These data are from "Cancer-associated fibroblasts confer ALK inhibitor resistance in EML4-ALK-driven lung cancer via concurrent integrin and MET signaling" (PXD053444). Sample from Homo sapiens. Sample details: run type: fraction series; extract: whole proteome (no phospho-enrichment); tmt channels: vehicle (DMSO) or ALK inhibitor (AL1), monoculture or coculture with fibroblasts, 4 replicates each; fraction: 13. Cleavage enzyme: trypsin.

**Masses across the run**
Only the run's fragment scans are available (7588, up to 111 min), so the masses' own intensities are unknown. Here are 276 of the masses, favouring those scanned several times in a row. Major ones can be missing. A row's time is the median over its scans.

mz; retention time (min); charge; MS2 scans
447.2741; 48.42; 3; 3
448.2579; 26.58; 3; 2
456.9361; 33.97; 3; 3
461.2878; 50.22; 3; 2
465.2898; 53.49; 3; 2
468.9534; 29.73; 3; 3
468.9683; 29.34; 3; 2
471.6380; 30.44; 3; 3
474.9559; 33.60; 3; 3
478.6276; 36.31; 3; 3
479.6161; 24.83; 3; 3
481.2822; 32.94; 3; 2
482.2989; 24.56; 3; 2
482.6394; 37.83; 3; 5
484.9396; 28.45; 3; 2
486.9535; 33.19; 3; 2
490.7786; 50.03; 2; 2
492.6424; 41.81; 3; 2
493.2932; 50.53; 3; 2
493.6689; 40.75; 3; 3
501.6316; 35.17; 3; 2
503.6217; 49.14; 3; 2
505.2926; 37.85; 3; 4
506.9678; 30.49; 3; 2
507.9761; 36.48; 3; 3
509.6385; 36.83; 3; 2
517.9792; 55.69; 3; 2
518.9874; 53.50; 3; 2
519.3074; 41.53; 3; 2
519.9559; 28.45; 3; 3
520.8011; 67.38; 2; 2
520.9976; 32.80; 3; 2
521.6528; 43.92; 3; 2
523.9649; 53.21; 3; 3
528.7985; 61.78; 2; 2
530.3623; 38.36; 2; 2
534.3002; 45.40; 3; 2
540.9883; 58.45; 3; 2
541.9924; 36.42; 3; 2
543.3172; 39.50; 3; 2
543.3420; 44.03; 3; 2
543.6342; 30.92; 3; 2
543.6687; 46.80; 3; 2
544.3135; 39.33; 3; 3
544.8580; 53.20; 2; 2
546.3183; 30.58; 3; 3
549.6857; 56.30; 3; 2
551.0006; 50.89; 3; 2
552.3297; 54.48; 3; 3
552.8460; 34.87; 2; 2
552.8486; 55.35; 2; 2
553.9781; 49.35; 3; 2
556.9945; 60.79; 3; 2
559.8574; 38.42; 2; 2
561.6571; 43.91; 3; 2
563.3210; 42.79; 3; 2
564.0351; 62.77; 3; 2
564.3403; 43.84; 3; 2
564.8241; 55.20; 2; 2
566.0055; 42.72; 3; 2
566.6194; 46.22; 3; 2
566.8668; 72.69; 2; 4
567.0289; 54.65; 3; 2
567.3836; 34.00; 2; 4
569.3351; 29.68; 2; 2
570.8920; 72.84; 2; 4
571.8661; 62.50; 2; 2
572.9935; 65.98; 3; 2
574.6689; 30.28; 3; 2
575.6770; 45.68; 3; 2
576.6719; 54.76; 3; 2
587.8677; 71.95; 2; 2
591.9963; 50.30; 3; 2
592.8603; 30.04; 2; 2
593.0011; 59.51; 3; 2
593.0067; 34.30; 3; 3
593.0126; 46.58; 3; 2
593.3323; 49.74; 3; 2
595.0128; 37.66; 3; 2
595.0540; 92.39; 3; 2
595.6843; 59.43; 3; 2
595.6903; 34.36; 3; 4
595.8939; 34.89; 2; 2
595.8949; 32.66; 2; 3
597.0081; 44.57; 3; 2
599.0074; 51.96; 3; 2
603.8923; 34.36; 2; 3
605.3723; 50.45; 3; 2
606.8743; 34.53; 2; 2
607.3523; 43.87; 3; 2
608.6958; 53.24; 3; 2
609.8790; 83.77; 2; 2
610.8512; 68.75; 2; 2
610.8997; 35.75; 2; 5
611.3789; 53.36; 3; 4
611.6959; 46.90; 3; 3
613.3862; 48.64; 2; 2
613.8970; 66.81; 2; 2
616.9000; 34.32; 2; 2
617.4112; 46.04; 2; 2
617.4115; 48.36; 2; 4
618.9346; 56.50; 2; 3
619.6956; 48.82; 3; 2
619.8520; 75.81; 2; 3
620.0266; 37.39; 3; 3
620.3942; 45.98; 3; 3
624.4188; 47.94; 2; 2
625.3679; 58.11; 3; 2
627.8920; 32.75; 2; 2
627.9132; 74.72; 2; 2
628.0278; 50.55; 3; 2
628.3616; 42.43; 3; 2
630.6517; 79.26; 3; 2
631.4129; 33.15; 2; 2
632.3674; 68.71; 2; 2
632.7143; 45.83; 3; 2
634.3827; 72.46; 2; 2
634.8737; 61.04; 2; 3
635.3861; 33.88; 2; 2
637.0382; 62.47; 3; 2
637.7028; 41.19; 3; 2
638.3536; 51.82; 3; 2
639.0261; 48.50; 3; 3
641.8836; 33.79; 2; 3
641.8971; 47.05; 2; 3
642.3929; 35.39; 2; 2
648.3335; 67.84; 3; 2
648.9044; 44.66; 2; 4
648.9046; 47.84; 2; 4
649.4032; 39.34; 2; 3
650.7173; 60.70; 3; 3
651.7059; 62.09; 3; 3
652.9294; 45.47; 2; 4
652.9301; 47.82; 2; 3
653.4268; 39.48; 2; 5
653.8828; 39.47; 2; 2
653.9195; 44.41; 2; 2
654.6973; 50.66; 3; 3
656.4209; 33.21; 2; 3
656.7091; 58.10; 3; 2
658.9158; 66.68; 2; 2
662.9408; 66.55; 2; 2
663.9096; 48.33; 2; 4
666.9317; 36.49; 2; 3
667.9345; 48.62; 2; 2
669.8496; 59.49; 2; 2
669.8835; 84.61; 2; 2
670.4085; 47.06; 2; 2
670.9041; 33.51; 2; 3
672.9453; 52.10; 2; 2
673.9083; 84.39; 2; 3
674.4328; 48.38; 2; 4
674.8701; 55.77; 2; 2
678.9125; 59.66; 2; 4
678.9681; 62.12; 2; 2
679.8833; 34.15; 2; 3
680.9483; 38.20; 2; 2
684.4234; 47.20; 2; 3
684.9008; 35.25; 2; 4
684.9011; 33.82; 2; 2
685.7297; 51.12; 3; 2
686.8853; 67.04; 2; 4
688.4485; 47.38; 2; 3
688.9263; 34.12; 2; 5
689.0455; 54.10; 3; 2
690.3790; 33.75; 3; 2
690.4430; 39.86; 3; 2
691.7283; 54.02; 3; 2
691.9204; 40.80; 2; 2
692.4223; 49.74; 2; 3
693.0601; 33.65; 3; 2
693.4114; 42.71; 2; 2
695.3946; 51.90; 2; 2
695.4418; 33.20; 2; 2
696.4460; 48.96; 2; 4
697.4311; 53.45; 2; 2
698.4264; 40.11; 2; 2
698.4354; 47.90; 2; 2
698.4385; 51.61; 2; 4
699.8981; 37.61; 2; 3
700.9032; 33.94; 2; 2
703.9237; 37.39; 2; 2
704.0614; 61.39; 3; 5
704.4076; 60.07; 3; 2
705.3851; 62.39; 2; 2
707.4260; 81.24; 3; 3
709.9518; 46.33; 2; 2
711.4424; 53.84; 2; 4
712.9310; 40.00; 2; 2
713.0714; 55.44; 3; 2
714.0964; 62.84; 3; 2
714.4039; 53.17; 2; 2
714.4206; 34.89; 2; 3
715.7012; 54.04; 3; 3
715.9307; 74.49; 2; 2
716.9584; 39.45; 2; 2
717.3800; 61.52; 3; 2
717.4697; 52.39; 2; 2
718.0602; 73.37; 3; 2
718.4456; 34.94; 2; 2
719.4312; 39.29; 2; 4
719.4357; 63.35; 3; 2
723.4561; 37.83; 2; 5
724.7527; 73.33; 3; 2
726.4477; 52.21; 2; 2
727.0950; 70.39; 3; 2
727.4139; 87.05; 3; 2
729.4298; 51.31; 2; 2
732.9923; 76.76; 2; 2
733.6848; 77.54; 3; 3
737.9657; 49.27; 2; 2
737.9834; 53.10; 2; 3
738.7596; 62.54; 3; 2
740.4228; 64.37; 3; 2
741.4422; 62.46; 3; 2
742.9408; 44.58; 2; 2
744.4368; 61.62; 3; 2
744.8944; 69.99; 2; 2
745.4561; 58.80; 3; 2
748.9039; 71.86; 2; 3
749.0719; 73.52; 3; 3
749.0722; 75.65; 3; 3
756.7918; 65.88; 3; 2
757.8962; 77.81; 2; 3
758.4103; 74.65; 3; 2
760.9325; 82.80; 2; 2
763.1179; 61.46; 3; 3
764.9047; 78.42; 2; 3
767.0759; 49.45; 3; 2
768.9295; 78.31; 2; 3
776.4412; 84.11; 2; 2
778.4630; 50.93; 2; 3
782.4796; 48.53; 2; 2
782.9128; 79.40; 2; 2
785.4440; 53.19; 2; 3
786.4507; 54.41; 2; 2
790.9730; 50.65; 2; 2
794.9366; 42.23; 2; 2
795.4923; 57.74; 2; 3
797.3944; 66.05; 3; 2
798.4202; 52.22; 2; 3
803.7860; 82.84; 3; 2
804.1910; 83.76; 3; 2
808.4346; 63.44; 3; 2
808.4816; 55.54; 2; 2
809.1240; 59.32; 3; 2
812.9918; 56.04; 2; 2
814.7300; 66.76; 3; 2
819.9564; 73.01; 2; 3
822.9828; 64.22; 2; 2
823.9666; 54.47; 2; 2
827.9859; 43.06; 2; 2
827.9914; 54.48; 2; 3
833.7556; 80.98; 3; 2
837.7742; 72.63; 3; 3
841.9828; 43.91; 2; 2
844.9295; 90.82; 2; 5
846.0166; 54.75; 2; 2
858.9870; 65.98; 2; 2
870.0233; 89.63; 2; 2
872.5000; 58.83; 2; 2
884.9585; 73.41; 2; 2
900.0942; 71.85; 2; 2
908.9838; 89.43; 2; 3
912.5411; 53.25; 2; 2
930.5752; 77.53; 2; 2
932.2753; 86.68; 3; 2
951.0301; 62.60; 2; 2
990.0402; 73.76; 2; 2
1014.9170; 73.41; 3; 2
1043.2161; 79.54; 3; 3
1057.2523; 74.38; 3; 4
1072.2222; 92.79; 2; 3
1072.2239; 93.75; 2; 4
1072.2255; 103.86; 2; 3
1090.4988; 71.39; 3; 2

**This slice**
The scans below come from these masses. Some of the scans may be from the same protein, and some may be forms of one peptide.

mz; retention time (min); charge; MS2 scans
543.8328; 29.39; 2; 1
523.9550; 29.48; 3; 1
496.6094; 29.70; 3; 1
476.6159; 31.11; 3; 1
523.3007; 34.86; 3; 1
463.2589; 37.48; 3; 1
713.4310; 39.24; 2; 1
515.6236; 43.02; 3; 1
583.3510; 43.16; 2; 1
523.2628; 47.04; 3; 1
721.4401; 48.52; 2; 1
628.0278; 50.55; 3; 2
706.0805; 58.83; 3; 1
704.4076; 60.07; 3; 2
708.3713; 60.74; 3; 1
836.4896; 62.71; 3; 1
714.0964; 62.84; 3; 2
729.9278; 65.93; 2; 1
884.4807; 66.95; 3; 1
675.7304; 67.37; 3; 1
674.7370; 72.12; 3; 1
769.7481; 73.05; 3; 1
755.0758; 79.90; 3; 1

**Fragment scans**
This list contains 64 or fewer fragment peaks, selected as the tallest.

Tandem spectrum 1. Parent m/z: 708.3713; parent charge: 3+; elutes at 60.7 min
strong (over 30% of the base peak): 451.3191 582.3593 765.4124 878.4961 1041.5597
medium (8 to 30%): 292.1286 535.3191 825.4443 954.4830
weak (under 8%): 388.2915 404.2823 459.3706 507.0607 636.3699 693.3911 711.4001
What it could be:
- (+304.21)-VMTELYQENEMK(+304.21) - almost certain
From: Melanoma inhibitory activity protein 2 (MIA2, Q96PC5) (or a close relative)
What each peak is:
m/z 292.1286: YQ internal
m/z 404.2823: b1
m/z 451.3191: y1
m/z 535.3191: b2
m/z 582.3593: y2
m/z 636.3699: b3
m/z 693.3911: y3-H2O
m/z 711.4001: y3
m/z 765.4124: b4
m/z 825.4443: y4
m/z 878.4961: b5
m/z 954.4830: y5
m/z 1041.5597: b6

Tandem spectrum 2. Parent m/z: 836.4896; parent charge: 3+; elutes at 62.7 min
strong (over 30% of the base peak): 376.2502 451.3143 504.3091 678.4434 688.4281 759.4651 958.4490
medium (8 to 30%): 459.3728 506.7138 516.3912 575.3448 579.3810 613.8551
What it could be:
- (+304.21)-AQALAIETEAELQRVQK(+304.21) selected as M+1 - almost certain
From: Major vault protein (MVP, Q14764)
What each peak is:
m/z 376.2502: b1
m/z 451.3143: y1
m/z 504.3091: b2
m/z 575.3448: b3
m/z 579.3810: y2
m/z 678.4434: y3
m/z 688.4281: b4
m/z 759.4651: b5

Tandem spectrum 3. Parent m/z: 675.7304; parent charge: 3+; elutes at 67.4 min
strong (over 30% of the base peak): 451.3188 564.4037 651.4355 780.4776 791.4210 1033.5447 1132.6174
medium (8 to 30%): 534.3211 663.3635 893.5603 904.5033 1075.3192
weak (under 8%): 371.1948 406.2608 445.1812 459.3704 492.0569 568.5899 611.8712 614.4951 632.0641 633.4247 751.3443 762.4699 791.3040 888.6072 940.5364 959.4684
What it could be:
- (+304.21)-TQEQLEVLESLK(+304.21) - almost certain
From: Huntingtin-interacting protein 1 (HIP1, O00291)
What each peak is:
m/z 371.1948: EQL internal
m/z 406.2608: b1
m/z 451.3188: y1
m/z 534.3211: b2
m/z 564.4037: y2
m/z 633.4247: y3-H2O
m/z 651.4355: y3
m/z 663.3635: b3
m/z 762.4699: y4-H2O
m/z 780.4776: y4
m/z 791.4210: b4
m/z 893.5603: y5
m/z 904.5033: b5
m/z 1033.5447: b6
m/z 1132.6174: b7

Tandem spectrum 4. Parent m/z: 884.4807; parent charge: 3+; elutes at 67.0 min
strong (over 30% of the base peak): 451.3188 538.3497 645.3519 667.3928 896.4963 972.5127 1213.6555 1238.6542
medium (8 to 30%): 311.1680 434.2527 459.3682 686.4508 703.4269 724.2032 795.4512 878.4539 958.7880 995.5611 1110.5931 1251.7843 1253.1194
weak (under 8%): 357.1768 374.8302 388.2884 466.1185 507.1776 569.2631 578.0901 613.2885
What it could be:
- (+304.21)-EPNPMVQLSIQDVTQESK(+304.21) - almost certain
From: Extended synaptotagmin-1 (ESYT1, Q9BSJ8)
What each peak is:
m/z 357.1768: IQD internal
m/z 434.2527: b1
m/z 451.3188: y1
m/z 538.3497: y2
m/z 645.3519: b3
m/z 667.3928: y3
m/z 795.4512: y4
m/z 896.4963: y5
m/z 972.5127: b6
m/z 995.5611: y6
m/z 1110.5931: y7
m/z 1213.6555: b8
m/z 1238.6542: y8

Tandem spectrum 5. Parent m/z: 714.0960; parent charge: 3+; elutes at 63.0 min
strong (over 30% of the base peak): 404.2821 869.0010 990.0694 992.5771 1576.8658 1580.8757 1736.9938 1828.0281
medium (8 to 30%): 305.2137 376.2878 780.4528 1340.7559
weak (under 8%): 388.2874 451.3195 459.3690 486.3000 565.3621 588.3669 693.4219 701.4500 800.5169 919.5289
What it could be:
- (+304.21)-VPSLVGSFIRSQNK(+304.21) - almost certain
From: Glutathione S-transferase omega-1 (GSTO1, P78417)
What each peak is:
m/z 305.2137: tag ion
m/z 376.2878: a1
m/z 404.2821: b1
m/z 451.3195: y1
m/z 565.3621: y2
m/z 588.3669: b3
m/z 693.4219: y3
m/z 701.4500: b4
m/z 780.4528: y4
m/z 800.5169: b5
m/z 869.0010: y13 2+
m/z 919.5289: y5-NH3
m/z 1340.7559: y9
m/z 1736.9938: y13

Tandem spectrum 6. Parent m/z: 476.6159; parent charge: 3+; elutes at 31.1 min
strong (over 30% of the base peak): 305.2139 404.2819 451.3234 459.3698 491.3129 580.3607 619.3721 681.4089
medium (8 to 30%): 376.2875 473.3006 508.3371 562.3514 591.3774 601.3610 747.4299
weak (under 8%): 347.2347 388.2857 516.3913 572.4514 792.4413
What it could be:
- (+304.21)-VSQQTEK(+304.21) - almost certain
From: Programmed cell death protein 5 (PDCD5, O14737)
What each peak is:
m/z 305.2139: tag ion
m/z 376.2875: a1
m/z 404.2819: b1
m/z 451.3234: y1
m/z 473.3006: b2-H2O
m/z 491.3129: b2
m/z 562.3514: y2-H2O
m/z 580.3607: y2
m/z 591.3774: a3
m/z 601.3610: b3-H2O
m/z 619.3721: b3
m/z 681.4089: y3
m/z 747.4299: b4
m/z 792.4413: y4-NH3

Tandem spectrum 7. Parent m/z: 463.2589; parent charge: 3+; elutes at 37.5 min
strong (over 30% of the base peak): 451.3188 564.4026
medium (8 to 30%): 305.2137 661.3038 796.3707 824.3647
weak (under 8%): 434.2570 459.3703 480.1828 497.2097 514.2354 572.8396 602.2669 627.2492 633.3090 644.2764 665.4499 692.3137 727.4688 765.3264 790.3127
What it could be:
- NENRFYLK(+304.21) - almost certain
From: Isoform LAMP-2B of Lysosome-associated membrane glycoprotein 2 (LAMP2, P13473-2) (or a close relative)
What each peak is:
m/z 305.2137: tag ion
m/z 451.3188: y1
m/z 497.2097: b4-NH3
m/z 514.2354: b4
m/z 564.4026: y2
m/z 572.8396: y6 2+
m/z 633.3090: a5
m/z 644.2764: b5-NH3
m/z 661.3038: b5
m/z 727.4688: y3
m/z 796.3707: a6
m/z 824.3647: b6

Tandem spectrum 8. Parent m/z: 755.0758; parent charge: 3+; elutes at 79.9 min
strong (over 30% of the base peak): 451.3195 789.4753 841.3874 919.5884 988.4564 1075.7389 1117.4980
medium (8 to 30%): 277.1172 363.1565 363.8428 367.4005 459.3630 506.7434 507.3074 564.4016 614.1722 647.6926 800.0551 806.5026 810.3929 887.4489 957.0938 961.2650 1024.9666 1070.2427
What it could be:
- (+304.21)-EDEYFENIIQNLK(+304.21) - almost certain
From: Neprilysin (MME, P08473)
What each peak is:
m/z 277.1172: FE internal
m/z 451.3195: y1
m/z 564.4016: y2
m/z 789.4753: y4-NH3
m/z 806.5026: y4
m/z 841.3874: b4
m/z 919.5884: y5
m/z 988.4564: b5
m/z 1117.4980: b6

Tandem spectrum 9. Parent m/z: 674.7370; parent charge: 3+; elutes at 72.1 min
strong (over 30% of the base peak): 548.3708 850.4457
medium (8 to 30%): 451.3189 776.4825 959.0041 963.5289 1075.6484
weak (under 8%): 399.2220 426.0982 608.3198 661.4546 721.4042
What it could be:
- (+304.21)-SSEIEILAVDLPK(+304.21) - almost certain
From: eIF-2-alpha kinase GCN2 (EIF2AK4, Q9P2K8)
What each peak is:
m/z 399.2220: LAVD internal
m/z 451.3189: y1
m/z 548.3708: y2
m/z 608.3198: b3
m/z 661.4546: y3
m/z 721.4042: b4
m/z 776.4825: y4
m/z 850.4457: b5
m/z 963.5289: b6

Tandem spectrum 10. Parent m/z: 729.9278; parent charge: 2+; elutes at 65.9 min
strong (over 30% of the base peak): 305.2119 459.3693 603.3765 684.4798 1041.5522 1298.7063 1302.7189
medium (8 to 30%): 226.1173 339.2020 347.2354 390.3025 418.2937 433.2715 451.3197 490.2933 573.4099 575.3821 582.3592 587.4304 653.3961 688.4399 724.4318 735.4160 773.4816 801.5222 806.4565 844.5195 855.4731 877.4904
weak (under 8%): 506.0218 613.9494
What it could be:
- (+304.21)-LWMAAMK(+304.21) - almost certain
From: Glutathione S-transferase omega-1 (GSTO1, P78417)
What each peak is:
m/z 305.2119: tag ion
m/z 390.3025: a1
m/z 418.2937: b1
m/z 451.3197: y1
m/z 582.3592: y2
m/z 653.3961: y3
m/z 724.4318: y4
m/z 735.4160: b3
m/z 806.4565: b4
m/z 855.4731: y5
m/z 877.4904: b5
m/z 1041.5522: y6

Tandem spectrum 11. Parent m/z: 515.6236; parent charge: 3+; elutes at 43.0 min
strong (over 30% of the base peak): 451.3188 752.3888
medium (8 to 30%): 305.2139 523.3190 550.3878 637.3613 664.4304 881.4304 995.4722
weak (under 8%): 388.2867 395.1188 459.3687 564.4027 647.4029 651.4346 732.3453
What it could be:
- (+304.21)-FANDENVK(+304.21) - almost certain
From: Lysophosphatidylserine lipase ABHD12 (ABHD12, Q8N2K0)
What each peak is:
m/z 305.2139: tag ion
m/z 451.3188: y1
m/z 523.3190: b2
m/z 550.3878: y2
m/z 637.3613: b3
m/z 647.4029: y3-NH3
m/z 664.4304: y3
m/z 752.3888: b4
m/z 881.4304: b5
m/z 995.4722: b6

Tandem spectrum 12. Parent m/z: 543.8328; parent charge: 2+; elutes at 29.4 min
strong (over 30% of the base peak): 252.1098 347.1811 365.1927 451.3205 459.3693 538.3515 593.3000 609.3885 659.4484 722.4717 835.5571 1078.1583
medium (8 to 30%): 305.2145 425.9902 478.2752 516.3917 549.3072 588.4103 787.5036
What it could be:
- HNLLASK(+304.21) - almost certain
From: Spectrin beta chain, non-erythrocytic 1 (SPTBN1, Q01082)
What each peak is:
m/z 252.1098: b2
m/z 305.2145: tag ion
m/z 347.1811: b3-H2O
m/z 365.1927: b3
m/z 451.3205: y1
m/z 478.2752: b4
m/z 538.3515: y2
m/z 609.3885: y3
m/z 722.4717: y4
m/z 835.5571: y5

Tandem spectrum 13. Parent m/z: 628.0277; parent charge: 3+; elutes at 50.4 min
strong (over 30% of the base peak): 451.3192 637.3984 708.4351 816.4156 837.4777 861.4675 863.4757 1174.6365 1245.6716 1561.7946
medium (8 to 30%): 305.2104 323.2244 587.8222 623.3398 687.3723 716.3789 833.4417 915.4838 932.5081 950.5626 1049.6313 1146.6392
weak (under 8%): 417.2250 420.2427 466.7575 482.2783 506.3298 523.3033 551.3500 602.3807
What it could be:
- (+304.21)-RENEVLEAWK(+304.21) - almost certain
From: Spectrin beta chain, non-erythrocytic 1 (SPTBN1, Q01082)
What each peak is:
m/z 417.2250: b4 2+
m/z 451.3192: y1
m/z 466.7575: b5 2+
m/z 523.3033: b6 2+
m/z 587.8222: b7 2+
m/z 623.3398: b8 2+
m/z 637.3984: y2
m/z 687.3723: b3-NH3
m/z 708.4351: y3
m/z 716.3789: b9 2+
m/z 816.4156: b4-NH3
m/z 833.4417: b4
m/z 837.4777: y4
m/z 915.4838: b5-NH3
m/z 932.5081: b5
m/z 950.5626: y5
m/z 1049.6313: y6
m/z 1146.6392: a7
m/z 1174.6365: b7
m/z 1245.6716: b8

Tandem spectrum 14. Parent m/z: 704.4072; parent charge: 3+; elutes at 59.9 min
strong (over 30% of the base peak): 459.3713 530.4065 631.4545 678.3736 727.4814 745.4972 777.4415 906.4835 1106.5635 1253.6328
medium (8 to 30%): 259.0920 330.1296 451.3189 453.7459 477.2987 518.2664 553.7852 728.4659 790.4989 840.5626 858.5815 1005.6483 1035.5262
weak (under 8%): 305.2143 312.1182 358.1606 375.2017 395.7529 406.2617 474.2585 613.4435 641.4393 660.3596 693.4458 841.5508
What it could be: unknown

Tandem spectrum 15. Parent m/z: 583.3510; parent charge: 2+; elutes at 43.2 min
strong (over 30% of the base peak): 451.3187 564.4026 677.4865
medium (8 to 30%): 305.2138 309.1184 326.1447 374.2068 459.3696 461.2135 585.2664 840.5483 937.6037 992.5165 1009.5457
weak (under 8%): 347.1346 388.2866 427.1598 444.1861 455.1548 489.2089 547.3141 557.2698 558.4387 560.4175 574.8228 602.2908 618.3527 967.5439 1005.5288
What it could be:
- NNPYLIK(+304.21) - almost certain
From: Protein VAC14 homolog (VAC14, Q08AM6)
What each peak is:
m/z 305.2138: tag ion
m/z 309.1184: b3-NH3
m/z 326.1447: b3
m/z 374.2068: PYL internal
m/z 451.3187: y1
m/z 461.2135: a4
m/z 489.2089: b4
m/z 564.4026: y2
m/z 585.2664: b5-NH3
m/z 602.2908: b5
m/z 677.4865: y3
m/z 840.5483: y4
m/z 937.6037: y5

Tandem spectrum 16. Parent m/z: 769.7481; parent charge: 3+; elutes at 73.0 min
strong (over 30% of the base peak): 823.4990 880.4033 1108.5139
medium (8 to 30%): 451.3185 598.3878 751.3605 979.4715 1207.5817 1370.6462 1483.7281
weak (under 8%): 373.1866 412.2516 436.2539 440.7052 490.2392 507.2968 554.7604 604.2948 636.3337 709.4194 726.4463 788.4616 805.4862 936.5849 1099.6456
What it could be:
- (+304.21)-MAEDEVEVYIPQFK(+304.21) selected as M+1 - almost certain
From: Plasminogen activator inhibitor 2 (SERPINB2, P05120)
What each peak is:
m/z 373.1866: PQF internal
m/z 412.2516: y4 2+
m/z 436.2539: b1
m/z 451.3185: y1
m/z 507.2968: b2
m/z 598.3878: y2
m/z 636.3337: b3
m/z 709.4194: y3-NH3
m/z 726.4463: y3
m/z 751.3605: b4
m/z 805.4862: y4-H2O
m/z 823.4990: y4
m/z 880.4033: b5
m/z 936.5849: y5
m/z 979.4715: b6
m/z 1099.6456: y6
m/z 1108.5139: b7
m/z 1207.5817: b8
m/z 1370.6462: b9
m/z 1483.7281: b10

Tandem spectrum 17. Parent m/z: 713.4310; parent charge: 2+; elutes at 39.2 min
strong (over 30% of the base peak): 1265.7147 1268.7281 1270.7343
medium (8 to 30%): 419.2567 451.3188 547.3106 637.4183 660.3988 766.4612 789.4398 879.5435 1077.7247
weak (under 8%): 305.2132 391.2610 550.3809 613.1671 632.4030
What it could be:
- (+304.21)-NQIESVK(+304.21) - almost certain
From: Transient receptor potential cation channel subfamily A member 1 (TRPA1, O75762)
What each peak is:
m/z 305.2132: tag ion
m/z 391.2610: a1
m/z 419.2567: b1
m/z 451.3188: y1
m/z 547.3106: b2
m/z 550.3809: y2
m/z 632.4030: a3
m/z 637.4183: y3
m/z 660.3988: b3
m/z 766.4612: y4
m/z 789.4398: b4
m/z 879.5435: y5

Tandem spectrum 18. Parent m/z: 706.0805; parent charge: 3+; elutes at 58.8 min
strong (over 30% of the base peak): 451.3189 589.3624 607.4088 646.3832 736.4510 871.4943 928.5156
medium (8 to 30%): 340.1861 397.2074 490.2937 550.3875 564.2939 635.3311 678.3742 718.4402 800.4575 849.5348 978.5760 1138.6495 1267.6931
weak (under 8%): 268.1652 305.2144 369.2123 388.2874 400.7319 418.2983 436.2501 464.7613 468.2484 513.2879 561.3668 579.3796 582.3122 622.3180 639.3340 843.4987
What it could be:
- (+304.21)-GQVGPGAGPLELEGVK(+304.21) - almost certain
From: Vasorin (VASN, Q6EMK4)
What each peak is:
m/z 268.1652: GPL internal
m/z 305.2144: tag ion
m/z 340.1861: PLE internal
m/z 397.2074: GPLE internal
m/z 451.3189: y1
m/z 490.2937: b2
m/z 550.3875: y2
m/z 561.3668: a3
m/z 582.3122: PLELE internal
m/z 589.3624: b3
m/z 607.4088: y3
m/z 639.3340: PLELEG internal
m/z 646.3832: b4
m/z 718.4402: y4-H2O
m/z 736.4510: y4
m/z 800.4575: b6
m/z 843.4987: a7
m/z 849.5348: y5
m/z 871.4943: b7
m/z 928.5156: b8
m/z 978.5760: y6
m/z 1138.6495: b10
m/z 1267.6931: b11

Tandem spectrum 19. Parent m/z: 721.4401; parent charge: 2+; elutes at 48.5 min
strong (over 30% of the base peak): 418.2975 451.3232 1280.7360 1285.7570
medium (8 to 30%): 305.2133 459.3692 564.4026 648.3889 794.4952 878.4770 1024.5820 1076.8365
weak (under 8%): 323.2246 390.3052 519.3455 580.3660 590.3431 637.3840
What it could be:
- (+304.21)-LTETELK(+304.21) - highly likely
From: Melanoma inhibitory activity protein 2 (MIA2, Q96PC5) (or a close relative)
What each peak is:
m/z 305.2133: tag ion
m/z 390.3052: a1
m/z 418.2975: b1
m/z 451.3232: y1
m/z 519.3455: b2
m/z 564.4026: y2
m/z 648.3889: b3
m/z 794.4952: y4
m/z 878.4770: b5
m/z 1024.5820: y6

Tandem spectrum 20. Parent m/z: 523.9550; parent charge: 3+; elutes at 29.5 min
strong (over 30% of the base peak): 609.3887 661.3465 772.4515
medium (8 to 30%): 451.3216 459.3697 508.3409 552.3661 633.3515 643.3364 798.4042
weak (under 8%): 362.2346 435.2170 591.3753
What it could be:
- (+304.21)-GPDSHYGTK(+304.21) - almost certain
From: BTB/POZ domain-containing protein 1 (BTBD1, Q9H0C5) (or a close relative)
What each peak is:
m/z 362.2346: b1
m/z 451.3216: y1
m/z 552.3661: y2
m/z 591.3753: y3-H2O
m/z 609.3887: y3
m/z 633.3515: a4
m/z 643.3364: b4-H2O
m/z 661.3465: b4
m/z 772.4515: y4
m/z 798.4042: b5

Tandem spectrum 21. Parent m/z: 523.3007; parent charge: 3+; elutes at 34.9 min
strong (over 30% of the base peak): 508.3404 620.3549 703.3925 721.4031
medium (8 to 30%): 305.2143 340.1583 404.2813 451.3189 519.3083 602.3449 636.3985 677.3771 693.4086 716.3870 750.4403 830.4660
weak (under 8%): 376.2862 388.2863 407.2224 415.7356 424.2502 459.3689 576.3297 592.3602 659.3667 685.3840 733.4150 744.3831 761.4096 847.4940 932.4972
What it could be:
- (+304.21)-VDTTPNQGK(+304.21) - almost certain
From: Ribosome-binding protein 1 (RRBP1, Q9P2E9)
What each peak is:
m/z 305.2143: tag ion
m/z 340.1583: PNQ internal
m/z 376.2862: a1
m/z 404.2813: b1
m/z 415.7356: y5-NH3 2+
m/z 424.2502: y5 2+
m/z 451.3189: y1
m/z 508.3404: y2
m/z 519.3083: b2
m/z 592.3602: a3
m/z 602.3449: b3-H2O
m/z 620.3549: b3
m/z 636.3985: y3
m/z 693.4086: a4
m/z 703.3925: b4-H2O
m/z 721.4031: b4
m/z 733.4150: y4-NH3
m/z 750.4403: y4
m/z 830.4660: y5-NH3
m/z 847.4940: y5
m/z 932.4972: b6

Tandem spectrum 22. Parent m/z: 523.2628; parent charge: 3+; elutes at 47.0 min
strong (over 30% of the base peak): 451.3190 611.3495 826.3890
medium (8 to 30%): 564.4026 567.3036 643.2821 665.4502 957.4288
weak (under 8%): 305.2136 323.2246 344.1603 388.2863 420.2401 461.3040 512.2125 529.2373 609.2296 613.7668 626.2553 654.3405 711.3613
What it could be:
- (+304.21)-DFSGDMC(+57.02)K(+304.21) - almost certain
From: Nucleolar transcription factor 1 (UBTF, P17480)
What each peak is:
m/z 305.2136: tag ion
m/z 420.2401: b1
m/z 451.3190: y1
m/z 567.3036: b2
m/z 611.3495: y2
m/z 654.3405: b3
m/z 711.3613: b4
m/z 826.3890: b5
m/z 957.4288: b6

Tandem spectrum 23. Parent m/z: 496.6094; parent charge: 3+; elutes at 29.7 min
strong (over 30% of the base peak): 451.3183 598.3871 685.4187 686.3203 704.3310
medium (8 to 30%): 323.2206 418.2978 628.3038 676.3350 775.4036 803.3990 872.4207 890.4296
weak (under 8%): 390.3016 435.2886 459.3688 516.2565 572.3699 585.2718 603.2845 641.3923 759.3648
What it could be:
- SGGRGTSTVSFK(+304.21) - almost certain
From: Exocyst complex component 2 (EXOC2, Q96KP1)
What each peak is:
m/z 451.3183: y1
m/z 516.2565: b6
m/z 585.2718: b7-H2O
m/z 598.3871: y2
m/z 603.2845: b7
m/z 676.3350: a8
m/z 685.4187: y3
m/z 686.3203: b8-H2O
m/z 704.3310: b8
m/z 775.4036: a9
m/z 803.3990: b9
m/z 872.4207: b10-H2O
m/z 890.4296: b10

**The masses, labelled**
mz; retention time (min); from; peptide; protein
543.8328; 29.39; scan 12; HNLLASK(+304.21); SPTBN1
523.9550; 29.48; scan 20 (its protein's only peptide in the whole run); (+304.21)-GPDSHYGTK(+304.21); BTBD1 (or a close relative) (rests on one peptide)
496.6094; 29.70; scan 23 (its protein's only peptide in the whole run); SGGRGTSTVSFK(+304.21); EXOC2 (rests on one peptide)
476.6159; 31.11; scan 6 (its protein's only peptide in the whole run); (+304.21)-VSQQTEK(+304.21); PDCD5 (rests on one peptide)
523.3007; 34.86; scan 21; (+304.21)-VDTTPNQGK(+304.21); RRBP1
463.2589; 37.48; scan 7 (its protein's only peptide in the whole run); NENRFYLK(+304.21); LAMP2 (or a close relative) (rests on one peptide)
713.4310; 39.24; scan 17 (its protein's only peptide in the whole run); (+304.21)-NQIESVK(+304.21); TRPA1 (rests on one peptide)
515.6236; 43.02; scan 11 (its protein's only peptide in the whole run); (+304.21)-FANDENVK(+304.21); ABHD12 (rests on one peptide)
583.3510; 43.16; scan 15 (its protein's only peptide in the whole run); NNPYLIK(+304.21); VAC14 (rests on one peptide)
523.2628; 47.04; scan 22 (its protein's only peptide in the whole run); (+304.21)-DFSGDMC(+57.02)K(+304.21); UBTF (rests on one peptide)
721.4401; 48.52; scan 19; (+304.21)-LTETELK(+304.21); MIA2 (or a close relative)
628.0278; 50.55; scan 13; (+304.21)-RENEVLEAWK(+304.21); SPTBN1
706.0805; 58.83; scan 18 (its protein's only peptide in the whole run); (+304.21)-GQVGPGAGPLELEGVK(+304.21); VASN (rests on one peptide)
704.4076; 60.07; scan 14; unlabelled; -
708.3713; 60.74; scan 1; (+304.21)-VMTELYQENEMK(+304.21); MIA2 (or a close relative)
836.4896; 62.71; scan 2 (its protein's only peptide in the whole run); (+304.21)-AQALAIETEAELQRVQK(+304.21) selected as M+1; MVP (rests on one peptide)
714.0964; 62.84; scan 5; (+304.21)-VPSLVGSFIRSQNK(+304.21); GSTO1
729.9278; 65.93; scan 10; (+304.21)-LWMAAMK(+304.21); GSTO1
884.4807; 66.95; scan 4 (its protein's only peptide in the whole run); (+304.21)-EPNPMVQLSIQDVTQESK(+304.21); ESYT1 (rests on one peptide)
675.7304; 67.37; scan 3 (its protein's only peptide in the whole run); (+304.21)-TQEQLEVLESLK(+304.21); HIP1 (rests on one peptide)
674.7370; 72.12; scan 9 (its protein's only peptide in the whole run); (+304.21)-SSEIEILAVDLPK(+304.21); EIF2AK4 (rests on one peptide)
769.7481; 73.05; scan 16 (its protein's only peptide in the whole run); (+304.21)-MAEDEVEVYIPQFK(+304.21) selected as M+1; SERPINB2 (rests on one peptide)
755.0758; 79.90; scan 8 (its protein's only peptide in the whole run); (+304.21)-EDEYFENIIQNLK(+304.21); MME (rests on one peptide)

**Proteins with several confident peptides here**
- Scans 1 and 19: 2 peptides of Melanoma inhibitory activity protein 2 (MIA2, Q96PC5). These scans cover residues 992-1003 and 1096-1102 of its 1412 residues. Each could also come from a close relative.
- Scans 5 and 10: 2 peptides of Glutathione S-transferase omega-1 (GSTO1, P78417). These scans cover residues 123-136 and 201-207 of its 241 residues.
- Scans 12 and 13: 2 peptides of Spectrin beta chain, non-erythrocytic 1 (SPTBN1, Q01082). These scans cover residues 1479-1485 and 1885-1894 of its 2364 residues.